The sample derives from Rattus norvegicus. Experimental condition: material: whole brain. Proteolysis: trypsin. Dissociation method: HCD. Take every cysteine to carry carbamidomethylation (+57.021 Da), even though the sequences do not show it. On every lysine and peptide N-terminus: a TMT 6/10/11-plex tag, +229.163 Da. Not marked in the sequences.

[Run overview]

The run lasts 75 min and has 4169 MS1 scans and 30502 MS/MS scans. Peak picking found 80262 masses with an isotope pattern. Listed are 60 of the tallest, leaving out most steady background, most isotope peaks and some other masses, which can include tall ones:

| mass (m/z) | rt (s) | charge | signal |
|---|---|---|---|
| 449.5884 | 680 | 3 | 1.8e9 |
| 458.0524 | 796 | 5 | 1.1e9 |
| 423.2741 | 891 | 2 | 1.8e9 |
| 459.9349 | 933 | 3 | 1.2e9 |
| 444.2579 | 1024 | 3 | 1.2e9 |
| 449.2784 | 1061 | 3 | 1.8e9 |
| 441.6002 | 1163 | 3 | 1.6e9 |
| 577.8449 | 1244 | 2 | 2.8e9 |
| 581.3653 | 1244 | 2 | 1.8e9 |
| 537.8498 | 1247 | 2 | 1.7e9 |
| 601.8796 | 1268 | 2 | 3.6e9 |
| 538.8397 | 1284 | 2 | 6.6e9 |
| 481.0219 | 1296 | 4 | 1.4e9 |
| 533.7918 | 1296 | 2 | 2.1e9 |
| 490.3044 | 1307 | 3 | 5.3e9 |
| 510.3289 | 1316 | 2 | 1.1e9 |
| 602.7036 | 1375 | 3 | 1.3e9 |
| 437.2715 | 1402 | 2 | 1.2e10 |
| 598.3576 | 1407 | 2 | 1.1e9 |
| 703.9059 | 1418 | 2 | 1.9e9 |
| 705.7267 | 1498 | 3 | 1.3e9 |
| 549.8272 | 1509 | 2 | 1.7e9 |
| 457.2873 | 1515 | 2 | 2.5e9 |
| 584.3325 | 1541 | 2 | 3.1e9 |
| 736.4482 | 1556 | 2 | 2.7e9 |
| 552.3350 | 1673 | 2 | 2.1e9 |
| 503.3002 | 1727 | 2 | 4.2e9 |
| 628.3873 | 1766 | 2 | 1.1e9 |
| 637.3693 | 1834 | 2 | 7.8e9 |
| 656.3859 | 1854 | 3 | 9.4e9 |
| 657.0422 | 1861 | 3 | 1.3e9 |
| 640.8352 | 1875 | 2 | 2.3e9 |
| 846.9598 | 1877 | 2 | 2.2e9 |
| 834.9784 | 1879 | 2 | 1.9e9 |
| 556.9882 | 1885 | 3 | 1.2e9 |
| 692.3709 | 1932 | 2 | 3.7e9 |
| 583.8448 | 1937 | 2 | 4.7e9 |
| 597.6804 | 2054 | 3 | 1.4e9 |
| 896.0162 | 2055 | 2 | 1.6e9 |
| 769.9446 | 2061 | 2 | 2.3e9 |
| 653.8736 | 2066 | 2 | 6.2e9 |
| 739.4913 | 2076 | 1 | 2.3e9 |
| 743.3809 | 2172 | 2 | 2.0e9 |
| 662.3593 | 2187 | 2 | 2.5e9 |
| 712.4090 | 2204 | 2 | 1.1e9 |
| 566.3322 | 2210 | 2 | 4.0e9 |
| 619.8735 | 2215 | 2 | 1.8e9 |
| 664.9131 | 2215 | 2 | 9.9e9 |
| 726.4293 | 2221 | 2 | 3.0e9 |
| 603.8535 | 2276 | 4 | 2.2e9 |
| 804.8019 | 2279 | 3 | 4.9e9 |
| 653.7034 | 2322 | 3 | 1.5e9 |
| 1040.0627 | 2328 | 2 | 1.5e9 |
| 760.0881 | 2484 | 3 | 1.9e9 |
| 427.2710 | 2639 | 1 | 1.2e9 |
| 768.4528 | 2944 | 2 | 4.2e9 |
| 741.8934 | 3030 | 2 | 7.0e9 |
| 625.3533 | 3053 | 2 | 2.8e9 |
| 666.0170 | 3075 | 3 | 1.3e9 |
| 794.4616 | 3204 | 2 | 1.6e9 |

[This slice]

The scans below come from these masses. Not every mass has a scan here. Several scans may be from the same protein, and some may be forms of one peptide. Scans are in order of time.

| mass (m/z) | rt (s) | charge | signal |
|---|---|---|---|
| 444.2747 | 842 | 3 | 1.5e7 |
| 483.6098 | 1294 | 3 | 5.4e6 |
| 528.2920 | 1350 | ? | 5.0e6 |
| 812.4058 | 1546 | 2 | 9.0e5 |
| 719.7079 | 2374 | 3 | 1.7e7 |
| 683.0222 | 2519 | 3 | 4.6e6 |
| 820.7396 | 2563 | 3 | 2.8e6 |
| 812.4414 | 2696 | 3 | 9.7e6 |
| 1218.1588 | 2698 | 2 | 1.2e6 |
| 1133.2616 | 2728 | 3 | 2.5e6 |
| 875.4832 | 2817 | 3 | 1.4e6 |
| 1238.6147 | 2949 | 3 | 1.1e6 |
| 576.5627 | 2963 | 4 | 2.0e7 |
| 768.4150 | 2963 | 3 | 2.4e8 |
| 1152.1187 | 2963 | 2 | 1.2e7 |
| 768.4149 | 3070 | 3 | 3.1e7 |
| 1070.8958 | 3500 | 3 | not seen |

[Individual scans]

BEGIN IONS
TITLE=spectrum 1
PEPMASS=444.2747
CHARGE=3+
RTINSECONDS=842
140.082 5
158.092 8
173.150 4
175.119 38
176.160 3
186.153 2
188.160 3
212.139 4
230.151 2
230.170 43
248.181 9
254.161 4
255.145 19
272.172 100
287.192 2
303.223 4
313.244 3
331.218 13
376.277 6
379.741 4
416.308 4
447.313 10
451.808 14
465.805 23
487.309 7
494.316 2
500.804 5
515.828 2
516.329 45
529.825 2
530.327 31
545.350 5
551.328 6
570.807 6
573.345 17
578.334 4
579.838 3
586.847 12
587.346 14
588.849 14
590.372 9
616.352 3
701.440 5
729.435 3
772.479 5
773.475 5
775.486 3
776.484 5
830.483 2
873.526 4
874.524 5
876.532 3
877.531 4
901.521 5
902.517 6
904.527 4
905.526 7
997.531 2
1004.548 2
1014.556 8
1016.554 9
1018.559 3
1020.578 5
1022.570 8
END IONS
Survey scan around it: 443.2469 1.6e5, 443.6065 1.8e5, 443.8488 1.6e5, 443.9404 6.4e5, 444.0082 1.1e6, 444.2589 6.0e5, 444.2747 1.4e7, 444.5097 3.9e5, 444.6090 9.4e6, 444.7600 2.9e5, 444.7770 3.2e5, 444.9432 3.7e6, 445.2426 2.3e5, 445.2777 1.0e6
Explained peaks:
| m/z | ion |
|---|---|
| 158.092 | y1-NH3 |
| 175.119 | y1 |
| 230.170 | intact tag |
| 254.161 | y2-H2O |
| 255.145 | y2-NH3 |
| 272.172 | y2 |
| 303.223 | a1 |
| 331.218 | b1 |
| 379.741 | y4 2+ |
| 416.308 | a2 |
| 465.805 | b4 2+ |
| 487.309 | internal EK |
| 500.804 | y6 2+ |
| 530.327 | b5 2+ |
| 545.350 | a3 |
| 573.345 | b3 |
| 616.352 | internal EKE |
| 729.435 | internal LEKE |
Best candidate: TLEKEPR (0.95)
Source protein: Peroxiredoxin-like 2A (Prxl2a, Q6AXX6)

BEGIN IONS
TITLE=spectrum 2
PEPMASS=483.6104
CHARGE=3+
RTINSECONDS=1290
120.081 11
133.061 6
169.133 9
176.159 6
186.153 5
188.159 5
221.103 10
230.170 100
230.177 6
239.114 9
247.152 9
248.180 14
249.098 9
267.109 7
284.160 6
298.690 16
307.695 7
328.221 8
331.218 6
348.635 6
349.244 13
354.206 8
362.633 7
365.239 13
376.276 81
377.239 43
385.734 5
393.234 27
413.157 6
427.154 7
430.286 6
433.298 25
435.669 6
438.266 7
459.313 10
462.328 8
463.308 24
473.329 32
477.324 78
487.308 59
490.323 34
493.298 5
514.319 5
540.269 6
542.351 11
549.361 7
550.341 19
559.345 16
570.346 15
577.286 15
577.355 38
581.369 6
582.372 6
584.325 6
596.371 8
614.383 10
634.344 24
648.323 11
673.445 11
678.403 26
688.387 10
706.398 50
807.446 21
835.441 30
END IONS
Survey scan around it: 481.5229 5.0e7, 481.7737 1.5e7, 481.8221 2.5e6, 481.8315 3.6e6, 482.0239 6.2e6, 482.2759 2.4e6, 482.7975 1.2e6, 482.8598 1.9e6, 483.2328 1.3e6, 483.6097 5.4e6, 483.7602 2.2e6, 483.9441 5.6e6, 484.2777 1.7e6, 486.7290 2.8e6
Explained peaks:
| m/z | ion |
|---|---|
| 120.081 | Imm-F |
| 221.103 | internal HT-H2O |
| 230.170 | intact tag |
| 239.114 | internal HT |
| 249.098 | internal EH-H2O |
| 267.109 | internal EH |
| 298.690 | y3-H2O 2+ |
| 307.695 | y3 2+ |
| 349.244 | a1 |
| 376.276 | y1 |
| 377.239 | b1 |
| 459.313 | y2-H2O |
| 462.328 | a2 |
| 477.324 | y2 |
| 490.323 | b2 |
| 549.361 | a3 |
| 559.345 | b3-H2O |
| 577.355 | b3 |
| 596.371 | y3-H2O |
| 614.383 | y3 |
| 678.403 | a4 |
| 688.387 | b4-H2O |
| 706.398 | b4 |
| 807.446 | a5 |
| 835.441 | b5 |
Best candidate: FLSEEHTK (0.99)
Source protein: Solute carrier family 7, member 14 (Slc7a14, D3ZSU3)

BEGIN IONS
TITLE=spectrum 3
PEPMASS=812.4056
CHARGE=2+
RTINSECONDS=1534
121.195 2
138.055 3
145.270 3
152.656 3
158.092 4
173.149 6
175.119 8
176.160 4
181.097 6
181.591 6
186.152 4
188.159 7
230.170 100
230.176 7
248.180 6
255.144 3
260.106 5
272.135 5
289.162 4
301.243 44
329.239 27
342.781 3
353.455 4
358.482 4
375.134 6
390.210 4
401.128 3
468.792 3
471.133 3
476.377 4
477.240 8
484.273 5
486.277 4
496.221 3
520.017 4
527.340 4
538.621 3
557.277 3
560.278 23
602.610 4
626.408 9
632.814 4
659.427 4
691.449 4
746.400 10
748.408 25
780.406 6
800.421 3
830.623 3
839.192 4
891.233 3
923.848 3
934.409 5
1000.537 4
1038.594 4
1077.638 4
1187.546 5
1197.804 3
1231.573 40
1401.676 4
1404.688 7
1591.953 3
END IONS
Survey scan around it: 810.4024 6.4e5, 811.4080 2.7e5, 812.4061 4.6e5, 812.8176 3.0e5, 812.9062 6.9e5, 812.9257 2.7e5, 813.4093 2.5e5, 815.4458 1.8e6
Explained peaks:
| m/z | ion |
|---|---|
| 158.092 | y1-NH3 |
| 175.119 | y1 |
| 230.170 | intact tag |
| 272.135 | y2-NH3 |
| 289.162 | y2 |
| 301.243 | a1 |
| 329.239 | b1 |
| 375.134 | internal CVD |
| 390.210 | y3 |
| 477.240 | y4 |
| 527.340 | b3 |
| 557.277 | internal PTVCV |
| 560.278 | y5-CH4SO |
| 626.408 | b4 |
| 780.406 | prec-CH4SO 2+ |
| 934.409 | y8-CH4SO |
| 1000.537 | b7 |
| 1231.573 | y11-CH4SO |
Best candidate: VPTVCVDM[Oxidation]STNR (0.99)
Source protein: Serine/threonine-protein kinase A-Raf (Araf, P14056)

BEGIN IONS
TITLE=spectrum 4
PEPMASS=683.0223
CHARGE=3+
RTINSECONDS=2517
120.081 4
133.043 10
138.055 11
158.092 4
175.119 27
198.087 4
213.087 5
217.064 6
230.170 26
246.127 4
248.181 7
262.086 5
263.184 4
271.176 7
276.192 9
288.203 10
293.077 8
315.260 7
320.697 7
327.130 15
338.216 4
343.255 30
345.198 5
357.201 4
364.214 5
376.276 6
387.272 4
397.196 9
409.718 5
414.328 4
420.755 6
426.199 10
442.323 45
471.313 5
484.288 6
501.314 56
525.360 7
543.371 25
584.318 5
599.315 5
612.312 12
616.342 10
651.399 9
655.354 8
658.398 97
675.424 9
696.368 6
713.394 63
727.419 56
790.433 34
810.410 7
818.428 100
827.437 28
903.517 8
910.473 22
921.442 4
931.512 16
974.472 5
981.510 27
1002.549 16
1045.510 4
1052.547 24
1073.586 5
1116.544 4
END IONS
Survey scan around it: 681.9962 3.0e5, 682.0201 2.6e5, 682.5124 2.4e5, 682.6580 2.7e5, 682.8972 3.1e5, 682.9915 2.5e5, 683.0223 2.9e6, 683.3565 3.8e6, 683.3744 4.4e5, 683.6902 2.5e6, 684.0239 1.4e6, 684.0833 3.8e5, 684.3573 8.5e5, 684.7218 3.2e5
Explained peaks:
| m/z | ion |
|---|---|
| 133.043 | Imm-C(cam) |
| 158.092 | y1-NH3 |
| 175.119 | y1 |
| 213.087 | internal PD |
| 230.170 | intact tag |
| 262.086 | internal M[Oxidation]N |
| 271.176 | y2-NH3 |
| 288.203 | y2 |
| 315.260 | a1 |
| 327.130 | internal NPD |
| 343.255 | b1 |
| 357.201 | y6 2+ |
| 387.272 | y3 |
| 414.328 | a2 |
| 426.199 | internal PDNV |
| 442.323 | b2 |
| 484.288 | y4-NH3 |
| 501.314 | y4 |
| 525.360 | b3-H2O |
| 543.371 | b3 |
| 599.315 | y5-NH3 |
| 616.342 | y5 |
| 658.398 | b4 |
| 696.368 | y6-NH3 |
| 713.394 | y6 |
| 790.433 | a5 |
| 810.410 | y7-NH3 |
| 818.428 | b5 |
| 827.437 | y7 |
| 903.517 | a6 |
| 910.473 | y8-CH4SO |
| 931.512 | b6 |
| 974.472 | y8 |
| 981.510 | y9-CH4SO |
| 1002.549 | b7 |
| 1045.510 | y9 |
| 1052.547 | y10-CH4SO |
| 1073.586 | b8 |
| 1116.544 | y10 |
Best candidate: LVTDCIAAM[Oxidation]NPDNVLR (0.99)
Source protein: 3'(2'),5'-bisphosphate nucleotidase 1 (Bpnt1, Q9Z1N4)

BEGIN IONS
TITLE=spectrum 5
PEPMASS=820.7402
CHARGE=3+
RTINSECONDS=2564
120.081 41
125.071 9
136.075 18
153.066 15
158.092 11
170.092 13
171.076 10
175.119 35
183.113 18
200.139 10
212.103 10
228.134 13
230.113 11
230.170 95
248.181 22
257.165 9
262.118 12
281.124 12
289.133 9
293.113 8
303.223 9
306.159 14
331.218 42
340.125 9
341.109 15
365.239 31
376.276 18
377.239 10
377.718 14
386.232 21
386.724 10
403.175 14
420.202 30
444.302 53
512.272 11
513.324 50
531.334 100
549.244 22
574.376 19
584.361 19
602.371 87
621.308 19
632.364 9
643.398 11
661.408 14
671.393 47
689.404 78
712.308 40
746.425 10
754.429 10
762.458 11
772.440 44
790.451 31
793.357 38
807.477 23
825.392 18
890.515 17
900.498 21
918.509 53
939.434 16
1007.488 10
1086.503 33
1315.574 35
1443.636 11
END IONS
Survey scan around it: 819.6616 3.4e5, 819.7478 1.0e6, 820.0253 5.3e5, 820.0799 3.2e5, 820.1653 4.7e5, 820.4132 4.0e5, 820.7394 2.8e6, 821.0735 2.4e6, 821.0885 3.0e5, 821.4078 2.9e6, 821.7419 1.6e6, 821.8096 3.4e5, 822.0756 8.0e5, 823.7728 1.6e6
Explained peaks:
| m/z | ion |
|---|---|
| 120.081 | Imm-F |
| 136.075 | Imm-Y |
| 158.092 | y1-NH3 |
| 175.119 | y1 |
| 200.139 | internal QV-CO |
| 212.103 | internal TQ-H2O |
| 228.134 | internal QV |
| 230.113 | internal TQ |
| 230.170 | intact tag |
| 262.118 | internal FN |
| 289.133 | y2-NH3 |
| 293.113 | internal YE |
| 303.223 | a1 |
| 306.159 | y2 |
| 331.218 | b1 |
| 403.175 | y3-NH3 |
| 420.202 | y3 |
| 444.302 | b2 |
| 513.324 | b3-H2O |
| 531.334 | b3 |
| 549.244 | y4 |
| 574.376 | a4 |
| 584.361 | b4-H2O |
| 602.371 | b4 |
| 661.408 | a5 |
| 671.393 | b5-H2O |
| 689.404 | b5 |
| 712.308 | y5 |
| 762.458 | a6 |
| 772.440 | b6-H2O |
| 790.451 | b6 |
| 825.392 | y6 |
| 890.515 | a7 |
| 900.498 | b7-H2O |
| 918.509 | b7 |
| 939.434 | y7 |
| 1086.503 | y8 |
| 1315.574 | y11 |
| 1443.636 | y12 |
Best candidate: TISASTQVQGGDFNLYENMR (0.99)
Source protein: Dihydropyrimidinase-related protein 5 (Dpysl5, Q9JHU0)

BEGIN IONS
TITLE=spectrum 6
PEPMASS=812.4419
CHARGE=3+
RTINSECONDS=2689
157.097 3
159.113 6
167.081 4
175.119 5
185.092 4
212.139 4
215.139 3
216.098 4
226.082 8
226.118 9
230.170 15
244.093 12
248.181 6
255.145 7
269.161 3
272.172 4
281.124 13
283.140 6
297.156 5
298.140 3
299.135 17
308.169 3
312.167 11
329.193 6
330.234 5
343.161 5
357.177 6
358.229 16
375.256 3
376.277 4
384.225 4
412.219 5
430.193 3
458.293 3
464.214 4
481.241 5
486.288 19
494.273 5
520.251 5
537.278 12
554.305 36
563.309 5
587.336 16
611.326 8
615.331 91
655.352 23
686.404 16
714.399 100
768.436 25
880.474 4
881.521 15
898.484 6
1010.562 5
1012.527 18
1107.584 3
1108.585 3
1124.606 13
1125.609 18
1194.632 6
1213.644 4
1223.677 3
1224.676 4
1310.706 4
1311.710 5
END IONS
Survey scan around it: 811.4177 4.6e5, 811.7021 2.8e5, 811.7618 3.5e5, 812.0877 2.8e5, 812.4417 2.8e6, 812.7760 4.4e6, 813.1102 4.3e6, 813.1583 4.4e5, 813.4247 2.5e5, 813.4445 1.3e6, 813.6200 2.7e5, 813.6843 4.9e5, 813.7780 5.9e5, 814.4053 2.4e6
Explained peaks:
| m/z | ion |
|---|---|
| 157.097 | internal PS-CO |
| 167.081 | internal PS-H2O |
| 175.119 | y1 |
| 185.092 | internal PS |
| 215.139 | internal LT |
| 216.098 | internal NE-CO |
| 226.082 | internal NE-H2O |
| 226.118 | internal PQ |
| 230.170 | intact tag |
| 244.093 | internal NE |
| 255.145 | y2-NH3 |
| 272.172 | y2 |
| 281.124 | internal PSN-H2O |
| 283.140 | internal PQG |
| 299.135 | internal PSN |
| 312.167 | y3-NH3 |
| 329.193 | y3 |
| 330.234 | a1 |
| 343.161 | internal VNE |
| 357.177 | internal QEV |
| 358.229 | b1 |
| 412.219 | internal PSNL |
| 430.193 | internal SVNE |
| 458.293 | a2 |
| 486.288 | b2 |
| 537.278 | y5-NH3 |
| 554.305 | y5 |
| 587.336 | a3 |
| 615.331 | b3 |
| 655.352 | y6 |
| 686.404 | a4 |
| 714.399 | b4 |
| 768.436 | y7 |
| 880.474 | b6-H2O |
| 881.521 | y8 |
| 898.484 | b6 |
| 1010.562 | y9 |
| 1012.527 | b7 |
| 1108.585 | b8-NH3 |
| 1124.606 | y10 |
| 1125.609 | b8 |
| 1194.632 | b9-H2O |
| 1223.677 | y11 |
| 1224.676 | y11 iso1 |
| 1310.706 | y12 |
| 1311.710 | b10 |
Best candidate: QQEVPSNLSVNELLTPQGPR (0.99)
Source protein: a variant or close relative of Serine/threonine-protein kinase A-Raf (Araf, P14056)

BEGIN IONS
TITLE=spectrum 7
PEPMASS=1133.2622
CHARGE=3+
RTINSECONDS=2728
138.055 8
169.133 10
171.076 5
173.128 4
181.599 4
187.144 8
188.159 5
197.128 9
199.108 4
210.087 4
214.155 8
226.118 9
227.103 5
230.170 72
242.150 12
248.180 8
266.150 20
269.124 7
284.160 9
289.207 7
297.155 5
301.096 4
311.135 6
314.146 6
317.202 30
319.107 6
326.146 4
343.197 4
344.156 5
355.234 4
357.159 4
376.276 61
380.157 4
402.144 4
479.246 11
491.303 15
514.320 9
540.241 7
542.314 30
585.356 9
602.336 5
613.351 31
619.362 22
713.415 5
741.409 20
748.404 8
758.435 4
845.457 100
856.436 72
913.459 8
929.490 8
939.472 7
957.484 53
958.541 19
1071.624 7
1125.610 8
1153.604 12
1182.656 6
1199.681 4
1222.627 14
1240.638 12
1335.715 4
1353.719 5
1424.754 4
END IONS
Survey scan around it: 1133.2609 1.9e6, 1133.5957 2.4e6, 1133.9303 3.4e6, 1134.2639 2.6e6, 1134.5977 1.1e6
Explained peaks:
| m/z | ion |
|---|---|
| 169.133 | internal PV-CO |
| 197.128 | internal PV |
| 199.108 | internal TP |
| 214.155 | internal IQ-CO |
| 226.118 | internal PQ |
| 227.103 | internal PE |
| 230.170 | intact tag |
| 242.150 | internal IQ |
| 266.150 | internal PVS-H2O |
| 284.160 | internal PVS |
| 289.207 | a1 |
| 297.155 | internal PQA |
| 301.096 | internal TGC-H2O |
| 314.146 | internal AGGQ |
| 317.202 | b1 |
| 319.107 | internal TGC |
| 343.197 | internal TIQ |
| 344.156 | internal GGQT |
| 355.234 | internal IQL |
| 376.276 | y1 |
| 491.303 | y2 |
| 514.320 | a3 |
| 540.241 | internal PQAQD |
| 542.314 | b3 |
| 585.356 | a4 |
| 602.336 | y3-NH3 |
| 613.351 | b4 |
| 619.362 | y3 |
| 713.415 | a5 |
| 741.409 | b5 |
| 748.404 | y4 |
| 845.457 | y5 |
| 856.436 | b6 |
| 929.490 | a7 |
| 939.472 | b7-H2O |
| 957.484 | b7 |
| 958.541 | y6 |
| 1071.624 | y7 |
| 1125.610 | a9 |
| 1153.604 | b9 |
| 1182.656 | y8-NH3 |
| 1199.681 | y8 |
| 1222.627 | b10-H2O |
| 1240.638 | b10 |
| 1335.715 | b11-H2O |
| 1353.719 | b11 |
| 1424.754 | b12 |
Best candidate: SPQAQDTPVSIAGGQTGCTIQLLPEQDK (0.99)
Source protein: a variant or close relative of Microtubule-associated protein 1A (Map1a, P34926)

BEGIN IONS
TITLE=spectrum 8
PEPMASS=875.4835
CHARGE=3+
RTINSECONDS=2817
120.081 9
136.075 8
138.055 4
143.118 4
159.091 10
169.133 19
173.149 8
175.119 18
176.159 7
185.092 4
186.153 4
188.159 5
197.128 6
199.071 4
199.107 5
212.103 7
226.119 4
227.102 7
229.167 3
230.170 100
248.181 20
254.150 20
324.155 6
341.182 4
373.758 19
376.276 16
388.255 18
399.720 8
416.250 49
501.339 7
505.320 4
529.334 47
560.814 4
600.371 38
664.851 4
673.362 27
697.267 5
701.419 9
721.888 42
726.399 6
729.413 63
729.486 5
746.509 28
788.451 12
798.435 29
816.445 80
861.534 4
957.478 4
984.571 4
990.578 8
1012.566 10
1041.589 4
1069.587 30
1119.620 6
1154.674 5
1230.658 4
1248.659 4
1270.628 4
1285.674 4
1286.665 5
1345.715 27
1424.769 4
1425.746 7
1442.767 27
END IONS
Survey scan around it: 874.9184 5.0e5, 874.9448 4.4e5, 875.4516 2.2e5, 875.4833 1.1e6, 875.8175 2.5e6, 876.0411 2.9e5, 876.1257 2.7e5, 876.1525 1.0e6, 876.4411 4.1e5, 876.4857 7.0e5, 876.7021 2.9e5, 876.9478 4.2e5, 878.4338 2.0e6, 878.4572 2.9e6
Explained peaks:
| m/z | ion |
|---|---|
| 159.091 | Imm-W |
| 169.133 | internal PV-CO |
| 175.119 | y1 |
| 185.092 | internal SP |
| 197.128 | internal PV |
| 199.107 | internal PE-CO |
| 227.102 | internal PE |
| 230.170 | intact tag |
| 254.150 | internal PVG |
| 324.155 | internal PPE |
| 341.182 | internal SPVG |
| 373.758 | y4 2+ |
| 388.255 | a1 |
| 416.250 | b1 |
| 501.339 | a2 |
| 529.334 | b2 |
| 600.371 | b3 |
| 664.851 | y9-NH3 2+ |
| 673.362 | y9 2+ |
| 697.267 | internal PPEEED |
| 701.419 | a4 |
| 721.888 | y10 2+ |
| 729.413 | b4 |
| 729.486 | y4-NH3 |
| 746.509 | y4 |
| 788.451 | a5 |
| 798.435 | b5-H2O |
| 816.445 | b5 |
| 861.534 | y5 |
| 957.478 | internal PEEEDK |
| 984.571 | a7 |
| 990.578 | y6 |
| 1012.566 | b7 |
| 1041.589 | a8 |
| 1069.587 | b8 |
| 1119.620 | y7 |
| 1230.658 | y8-H2O |
| 1248.659 | y8 |
| 1345.715 | y9 |
| 1424.769 | y10-H2O |
| 1425.746 | y10-NH3 |
| 1442.767 | y10 |
Best candidate: WLAESPVGLPPEEEDKLTR (0.99)
Source protein: Microtubule-associated protein 1A (Map1a, P34926)

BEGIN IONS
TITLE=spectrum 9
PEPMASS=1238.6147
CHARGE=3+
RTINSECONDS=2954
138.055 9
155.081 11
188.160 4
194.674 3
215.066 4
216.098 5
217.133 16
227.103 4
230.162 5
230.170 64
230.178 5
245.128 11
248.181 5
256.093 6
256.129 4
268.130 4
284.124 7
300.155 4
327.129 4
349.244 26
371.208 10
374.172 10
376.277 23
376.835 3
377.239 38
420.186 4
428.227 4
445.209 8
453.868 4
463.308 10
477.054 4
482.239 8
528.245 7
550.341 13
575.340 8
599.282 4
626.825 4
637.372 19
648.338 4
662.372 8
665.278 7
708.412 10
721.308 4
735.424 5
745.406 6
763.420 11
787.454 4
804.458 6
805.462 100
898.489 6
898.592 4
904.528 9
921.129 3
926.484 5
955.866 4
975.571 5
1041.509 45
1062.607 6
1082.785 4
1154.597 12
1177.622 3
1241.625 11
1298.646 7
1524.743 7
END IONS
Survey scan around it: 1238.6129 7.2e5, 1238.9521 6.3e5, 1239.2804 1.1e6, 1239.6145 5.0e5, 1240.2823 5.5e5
Explained peaks:
| m/z | ion |
|---|---|
| 155.081 | internal GP |
| 216.098 | internal SQ |
| 217.133 | internal PF-CO |
| 227.103 | internal PE |
| 230.170 | intact tag |
| 245.128 | internal PF |
| 256.129 | internal PAS |
| 284.124 | internal GPE |
| 349.244 | a1 |
| 374.172 | internal PFE |
| 376.277 | y1 |
| 377.239 | b1 |
| 445.209 | internal PFEA |
| 463.308 | y2 |
| 528.245 | internal PGPFE |
| 550.341 | y3 |
| 575.340 | b3 |
| 599.282 | internal PGPFEA |
| 637.372 | y4 |
| 662.372 | b4 |
| 665.278 | internal PTSTYD |
| 708.412 | y5 |
| 735.424 | a5 |
| 745.406 | b5-H2O |
| 763.420 | b5 |
| 787.454 | y6-H2O |
| 805.462 | y6 |
| 898.489 | a6 |
| 904.528 | y7 |
| 926.484 | b6 |
| 975.571 | y8 |
| 1041.509 | b7 |
| 1062.607 | y9 |
| 1154.597 | b8 |
| 1177.622 | y10 |
| 1241.625 | b9 |
| 1298.646 | b10 |
| 1524.743 | b12 |
Best candidate: FPTSTYDLSGPEGPGPFEASQAADSAVPASSSK (0.99)
Source protein: Microtubule-associated protein 1A (Map1a, P34926)

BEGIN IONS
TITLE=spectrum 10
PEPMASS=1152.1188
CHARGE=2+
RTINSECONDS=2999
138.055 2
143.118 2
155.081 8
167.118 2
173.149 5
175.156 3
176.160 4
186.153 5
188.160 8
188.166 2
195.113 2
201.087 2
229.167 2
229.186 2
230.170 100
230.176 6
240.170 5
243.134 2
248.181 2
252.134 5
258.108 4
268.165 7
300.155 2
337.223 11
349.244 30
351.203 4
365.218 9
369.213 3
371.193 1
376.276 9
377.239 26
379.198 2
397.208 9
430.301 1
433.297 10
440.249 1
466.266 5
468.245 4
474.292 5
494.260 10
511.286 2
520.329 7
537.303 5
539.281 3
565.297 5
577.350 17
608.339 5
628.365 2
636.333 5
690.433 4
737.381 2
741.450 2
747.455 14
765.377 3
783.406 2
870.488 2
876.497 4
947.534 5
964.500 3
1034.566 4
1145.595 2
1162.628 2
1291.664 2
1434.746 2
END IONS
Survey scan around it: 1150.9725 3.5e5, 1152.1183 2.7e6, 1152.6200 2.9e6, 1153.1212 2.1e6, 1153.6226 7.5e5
Explained peaks:
| m/z | ion |
|---|---|
| 230.170 | intact tag |
| 252.134 | internal PPG |
| 258.108 | internal AEG |
| 268.165 | internal PGL |
| 300.155 | internal GLE |
| 349.244 | a1 |
| 365.218 | internal PPGL |
| 371.193 | internal GLEA |
| 376.276 | y1 |
| 377.239 | b1 |
| 397.208 | internal PGLE |
| 433.297 | y2 |
| 468.245 | internal PGLEA |
| 474.292 | b2 |
| 494.260 | internal PPGLE |
| 520.329 | y3 |
| 539.281 | internal PGLEAA |
| 565.297 | internal PPGLEA |
| 577.350 | y4 |
| 628.365 | b4 |
| 690.433 | y5 |
| 741.450 | b5 |
| 747.455 | y6 |
| 870.488 | b6 |
| 876.497 | y7 |
| 947.534 | y8 |
| 1034.566 | y9 |
| 1145.595 | y10-NH3 |
| 1162.628 | y10 |
| 1291.664 | y11 |
Best candidate: FPPGLEAAEQSAEGLGSGK (0.99)
Source protein: Microtubule-associated protein 1A (Map1a, P34926)

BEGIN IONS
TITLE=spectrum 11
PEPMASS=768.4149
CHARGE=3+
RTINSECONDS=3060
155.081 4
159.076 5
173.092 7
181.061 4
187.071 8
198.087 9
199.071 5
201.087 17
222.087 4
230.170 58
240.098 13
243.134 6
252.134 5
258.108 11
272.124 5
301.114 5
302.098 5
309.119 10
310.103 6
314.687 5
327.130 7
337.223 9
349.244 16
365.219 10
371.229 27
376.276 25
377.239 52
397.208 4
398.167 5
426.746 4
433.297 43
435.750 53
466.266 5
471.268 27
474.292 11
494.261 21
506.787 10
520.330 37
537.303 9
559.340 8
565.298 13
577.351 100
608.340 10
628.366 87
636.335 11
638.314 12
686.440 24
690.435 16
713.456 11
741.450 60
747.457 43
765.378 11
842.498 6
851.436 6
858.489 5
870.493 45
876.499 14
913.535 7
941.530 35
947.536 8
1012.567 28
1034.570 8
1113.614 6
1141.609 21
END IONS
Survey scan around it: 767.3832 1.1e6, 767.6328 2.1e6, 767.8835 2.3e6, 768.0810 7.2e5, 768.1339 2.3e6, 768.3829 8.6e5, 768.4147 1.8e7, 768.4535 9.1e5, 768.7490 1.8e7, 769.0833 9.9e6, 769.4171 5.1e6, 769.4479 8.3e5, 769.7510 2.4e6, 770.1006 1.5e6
The same neutral mass as scan 10, at another charge. Recurring here: that scan's y2, y3, y4, y5, y6, y7, y8 and y9.
Explained peaks:
| m/z | ion |
|---|---|
| 155.081 | internal PG |
| 159.076 | internal SA |
| 173.092 | internal EA-CO |
| 187.071 | internal EG |
| 201.087 | internal EA |
| 230.170 | intact tag |
| 240.098 | internal EQ-H2O |
| 243.134 | internal LE |
| 252.134 | internal PPG |
| 258.108 | internal EQ |
| 272.124 | internal EAA |
| 349.244 | a1 |
| 365.219 | internal PPGL |
| 376.276 | y1 |
| 377.239 | b1 |
| 397.208 | internal PGLE |
| 433.297 | y2 |
| 474.292 | b2 |
| 494.261 | internal PPGLE |
| 520.330 | y3 |
| 559.340 | y4-H2O |
| 565.298 | internal PPGLEA |
| 577.351 | y4 |
| 628.366 | b4 |
| 690.435 | y5 |
| 713.456 | a5 |
| 741.450 | b5 |
| 747.457 | y6 |
| 842.498 | a6 |
| 858.489 | y7-H2O |
| 870.493 | b6 |
| 876.499 | y7 |
| 913.535 | a7 |
| 941.530 | b7 |
| 947.536 | y8 |
| 1012.567 | b8 |
| 1034.570 | y9 |
| 1113.614 | a9 |
| 1141.609 | b9 |
Best candidate: FPPGLEAAEQSAEGLGSGK (0.99)
Source protein: Microtubule-associated protein 1A (Map1a, P34926)

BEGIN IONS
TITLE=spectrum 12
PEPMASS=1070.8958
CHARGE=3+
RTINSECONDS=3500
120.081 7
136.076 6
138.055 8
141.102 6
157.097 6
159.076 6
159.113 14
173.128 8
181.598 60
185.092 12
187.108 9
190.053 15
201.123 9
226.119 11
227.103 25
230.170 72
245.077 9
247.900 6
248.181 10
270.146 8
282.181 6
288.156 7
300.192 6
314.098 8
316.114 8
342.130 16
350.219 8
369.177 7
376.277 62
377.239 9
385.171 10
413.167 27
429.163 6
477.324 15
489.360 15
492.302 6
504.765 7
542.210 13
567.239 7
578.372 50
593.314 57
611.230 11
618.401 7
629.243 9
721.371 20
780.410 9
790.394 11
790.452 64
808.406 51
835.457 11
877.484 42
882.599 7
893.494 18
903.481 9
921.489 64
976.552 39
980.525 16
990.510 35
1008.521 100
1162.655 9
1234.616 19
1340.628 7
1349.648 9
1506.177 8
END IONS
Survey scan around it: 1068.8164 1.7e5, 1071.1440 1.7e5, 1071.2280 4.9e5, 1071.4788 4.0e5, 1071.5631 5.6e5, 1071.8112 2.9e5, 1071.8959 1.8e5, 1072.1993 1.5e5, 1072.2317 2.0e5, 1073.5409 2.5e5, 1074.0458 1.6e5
Explained peaks:
| m/z | ion |
|---|---|
| 120.081 | Imm-F |
| 157.097 | internal SP-CO |
| 159.113 | internal SV-CO |
| 173.128 | internal SL-CO |
| 185.092 | internal SP |
| 187.108 | internal SV |
| 201.123 | internal SL |
| 227.103 | internal PE |
| 230.170 | intact tag |
| 245.077 | internal ED |
| 270.146 | internal SLS-H2O |
| 282.181 | internal LSV-H2O |
| 288.156 | internal SLS |
| 300.192 | internal LSV |
| 316.114 | internal EDA |
| 342.130 | internal PED |
| 376.277 | y1 |
| 377.239 | b1 |
| 413.167 | internal PEDA |
| 429.163 | internal SPED |
| 477.324 | y2 |
| 542.210 | internal PEDAE |
| 578.372 | y3 |
| 593.314 | b3 |
| 629.243 | internal PEDAES |
| 721.371 | b4 |
| 780.410 | a5 |
| 790.394 | b5-H2O |
| 790.452 | y5 |
| 808.406 | b5 |
| 877.484 | y6 |
| 893.494 | a6 |
| 903.481 | b6-H2O |
| 921.489 | b6 |
| 976.552 | y7 |
| 980.525 | y17-NH3 2+ |
| 990.510 | b7-H2O |
| 1008.521 | b7 |
| 1162.655 | y9 |
| 1234.616 | b9 |
| 1349.648 | b10 |
Best candidate: FTDQSLSPEDAESLSVLSVVSPDTTK (0.99)
Source protein: Microtubule-associated protein 1A (Map1a, P34926)

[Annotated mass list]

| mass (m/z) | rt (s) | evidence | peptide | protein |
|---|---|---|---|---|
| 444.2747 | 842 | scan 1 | TLEKEPR | Prxl2a |
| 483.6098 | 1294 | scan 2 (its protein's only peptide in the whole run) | FLSEEHTK | Slc7a14 (rests on one peptide) |
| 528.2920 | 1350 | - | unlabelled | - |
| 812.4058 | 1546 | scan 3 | VPTVCVDM[Oxidation]STNR | Araf |
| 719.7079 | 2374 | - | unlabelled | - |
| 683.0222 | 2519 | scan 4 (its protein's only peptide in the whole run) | LVTDCIAAM[Oxidation]NPDNVLR | Bpnt1 (rests on one peptide) |
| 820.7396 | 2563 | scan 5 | TISASTQVQGGDFNLYENMR | Dpysl5 |
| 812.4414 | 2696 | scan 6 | QQEVPSNLSVNELLTPQGPR | a variant or close relative of Araf |
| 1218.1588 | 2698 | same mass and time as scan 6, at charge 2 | QQEVPSNLSVNELLTPQGPR | a variant or close relative of Araf |
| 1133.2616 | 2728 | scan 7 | SPQAQDTPVSIAGGQTGCTIQLLPEQDK | a variant or close relative of Map1a |
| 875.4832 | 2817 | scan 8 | WLAESPVGLPPEEEDKLTR | Map1a |
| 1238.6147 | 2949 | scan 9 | FPTSTYDLSGPEGPGPFEASQAADSAVPASSSK | Map1a |
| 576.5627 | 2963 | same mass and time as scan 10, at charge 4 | FPPGLEAAEQSAEGLGSGK | Map1a |
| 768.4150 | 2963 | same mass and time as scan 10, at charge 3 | FPPGLEAAEQSAEGLGSGK | Map1a |
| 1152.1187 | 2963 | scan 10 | FPPGLEAAEQSAEGLGSGK | Map1a |
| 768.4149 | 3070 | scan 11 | FPPGLEAAEQSAEGLGSGK | Map1a |
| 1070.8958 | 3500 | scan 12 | FTDQSLSPEDAESLSVLSVVSPDTTK | Map1a |

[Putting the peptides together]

- Scans 3 and 6: 2 peptides of Serine/threonine-protein kinase A-Raf (Araf, P14056) or of its close relatives.
- Scans 7, 8, 9, 10, 11 and 12: 5 peptides of Microtubule-associated protein 1A (Map1a, P34926) or of its close relatives.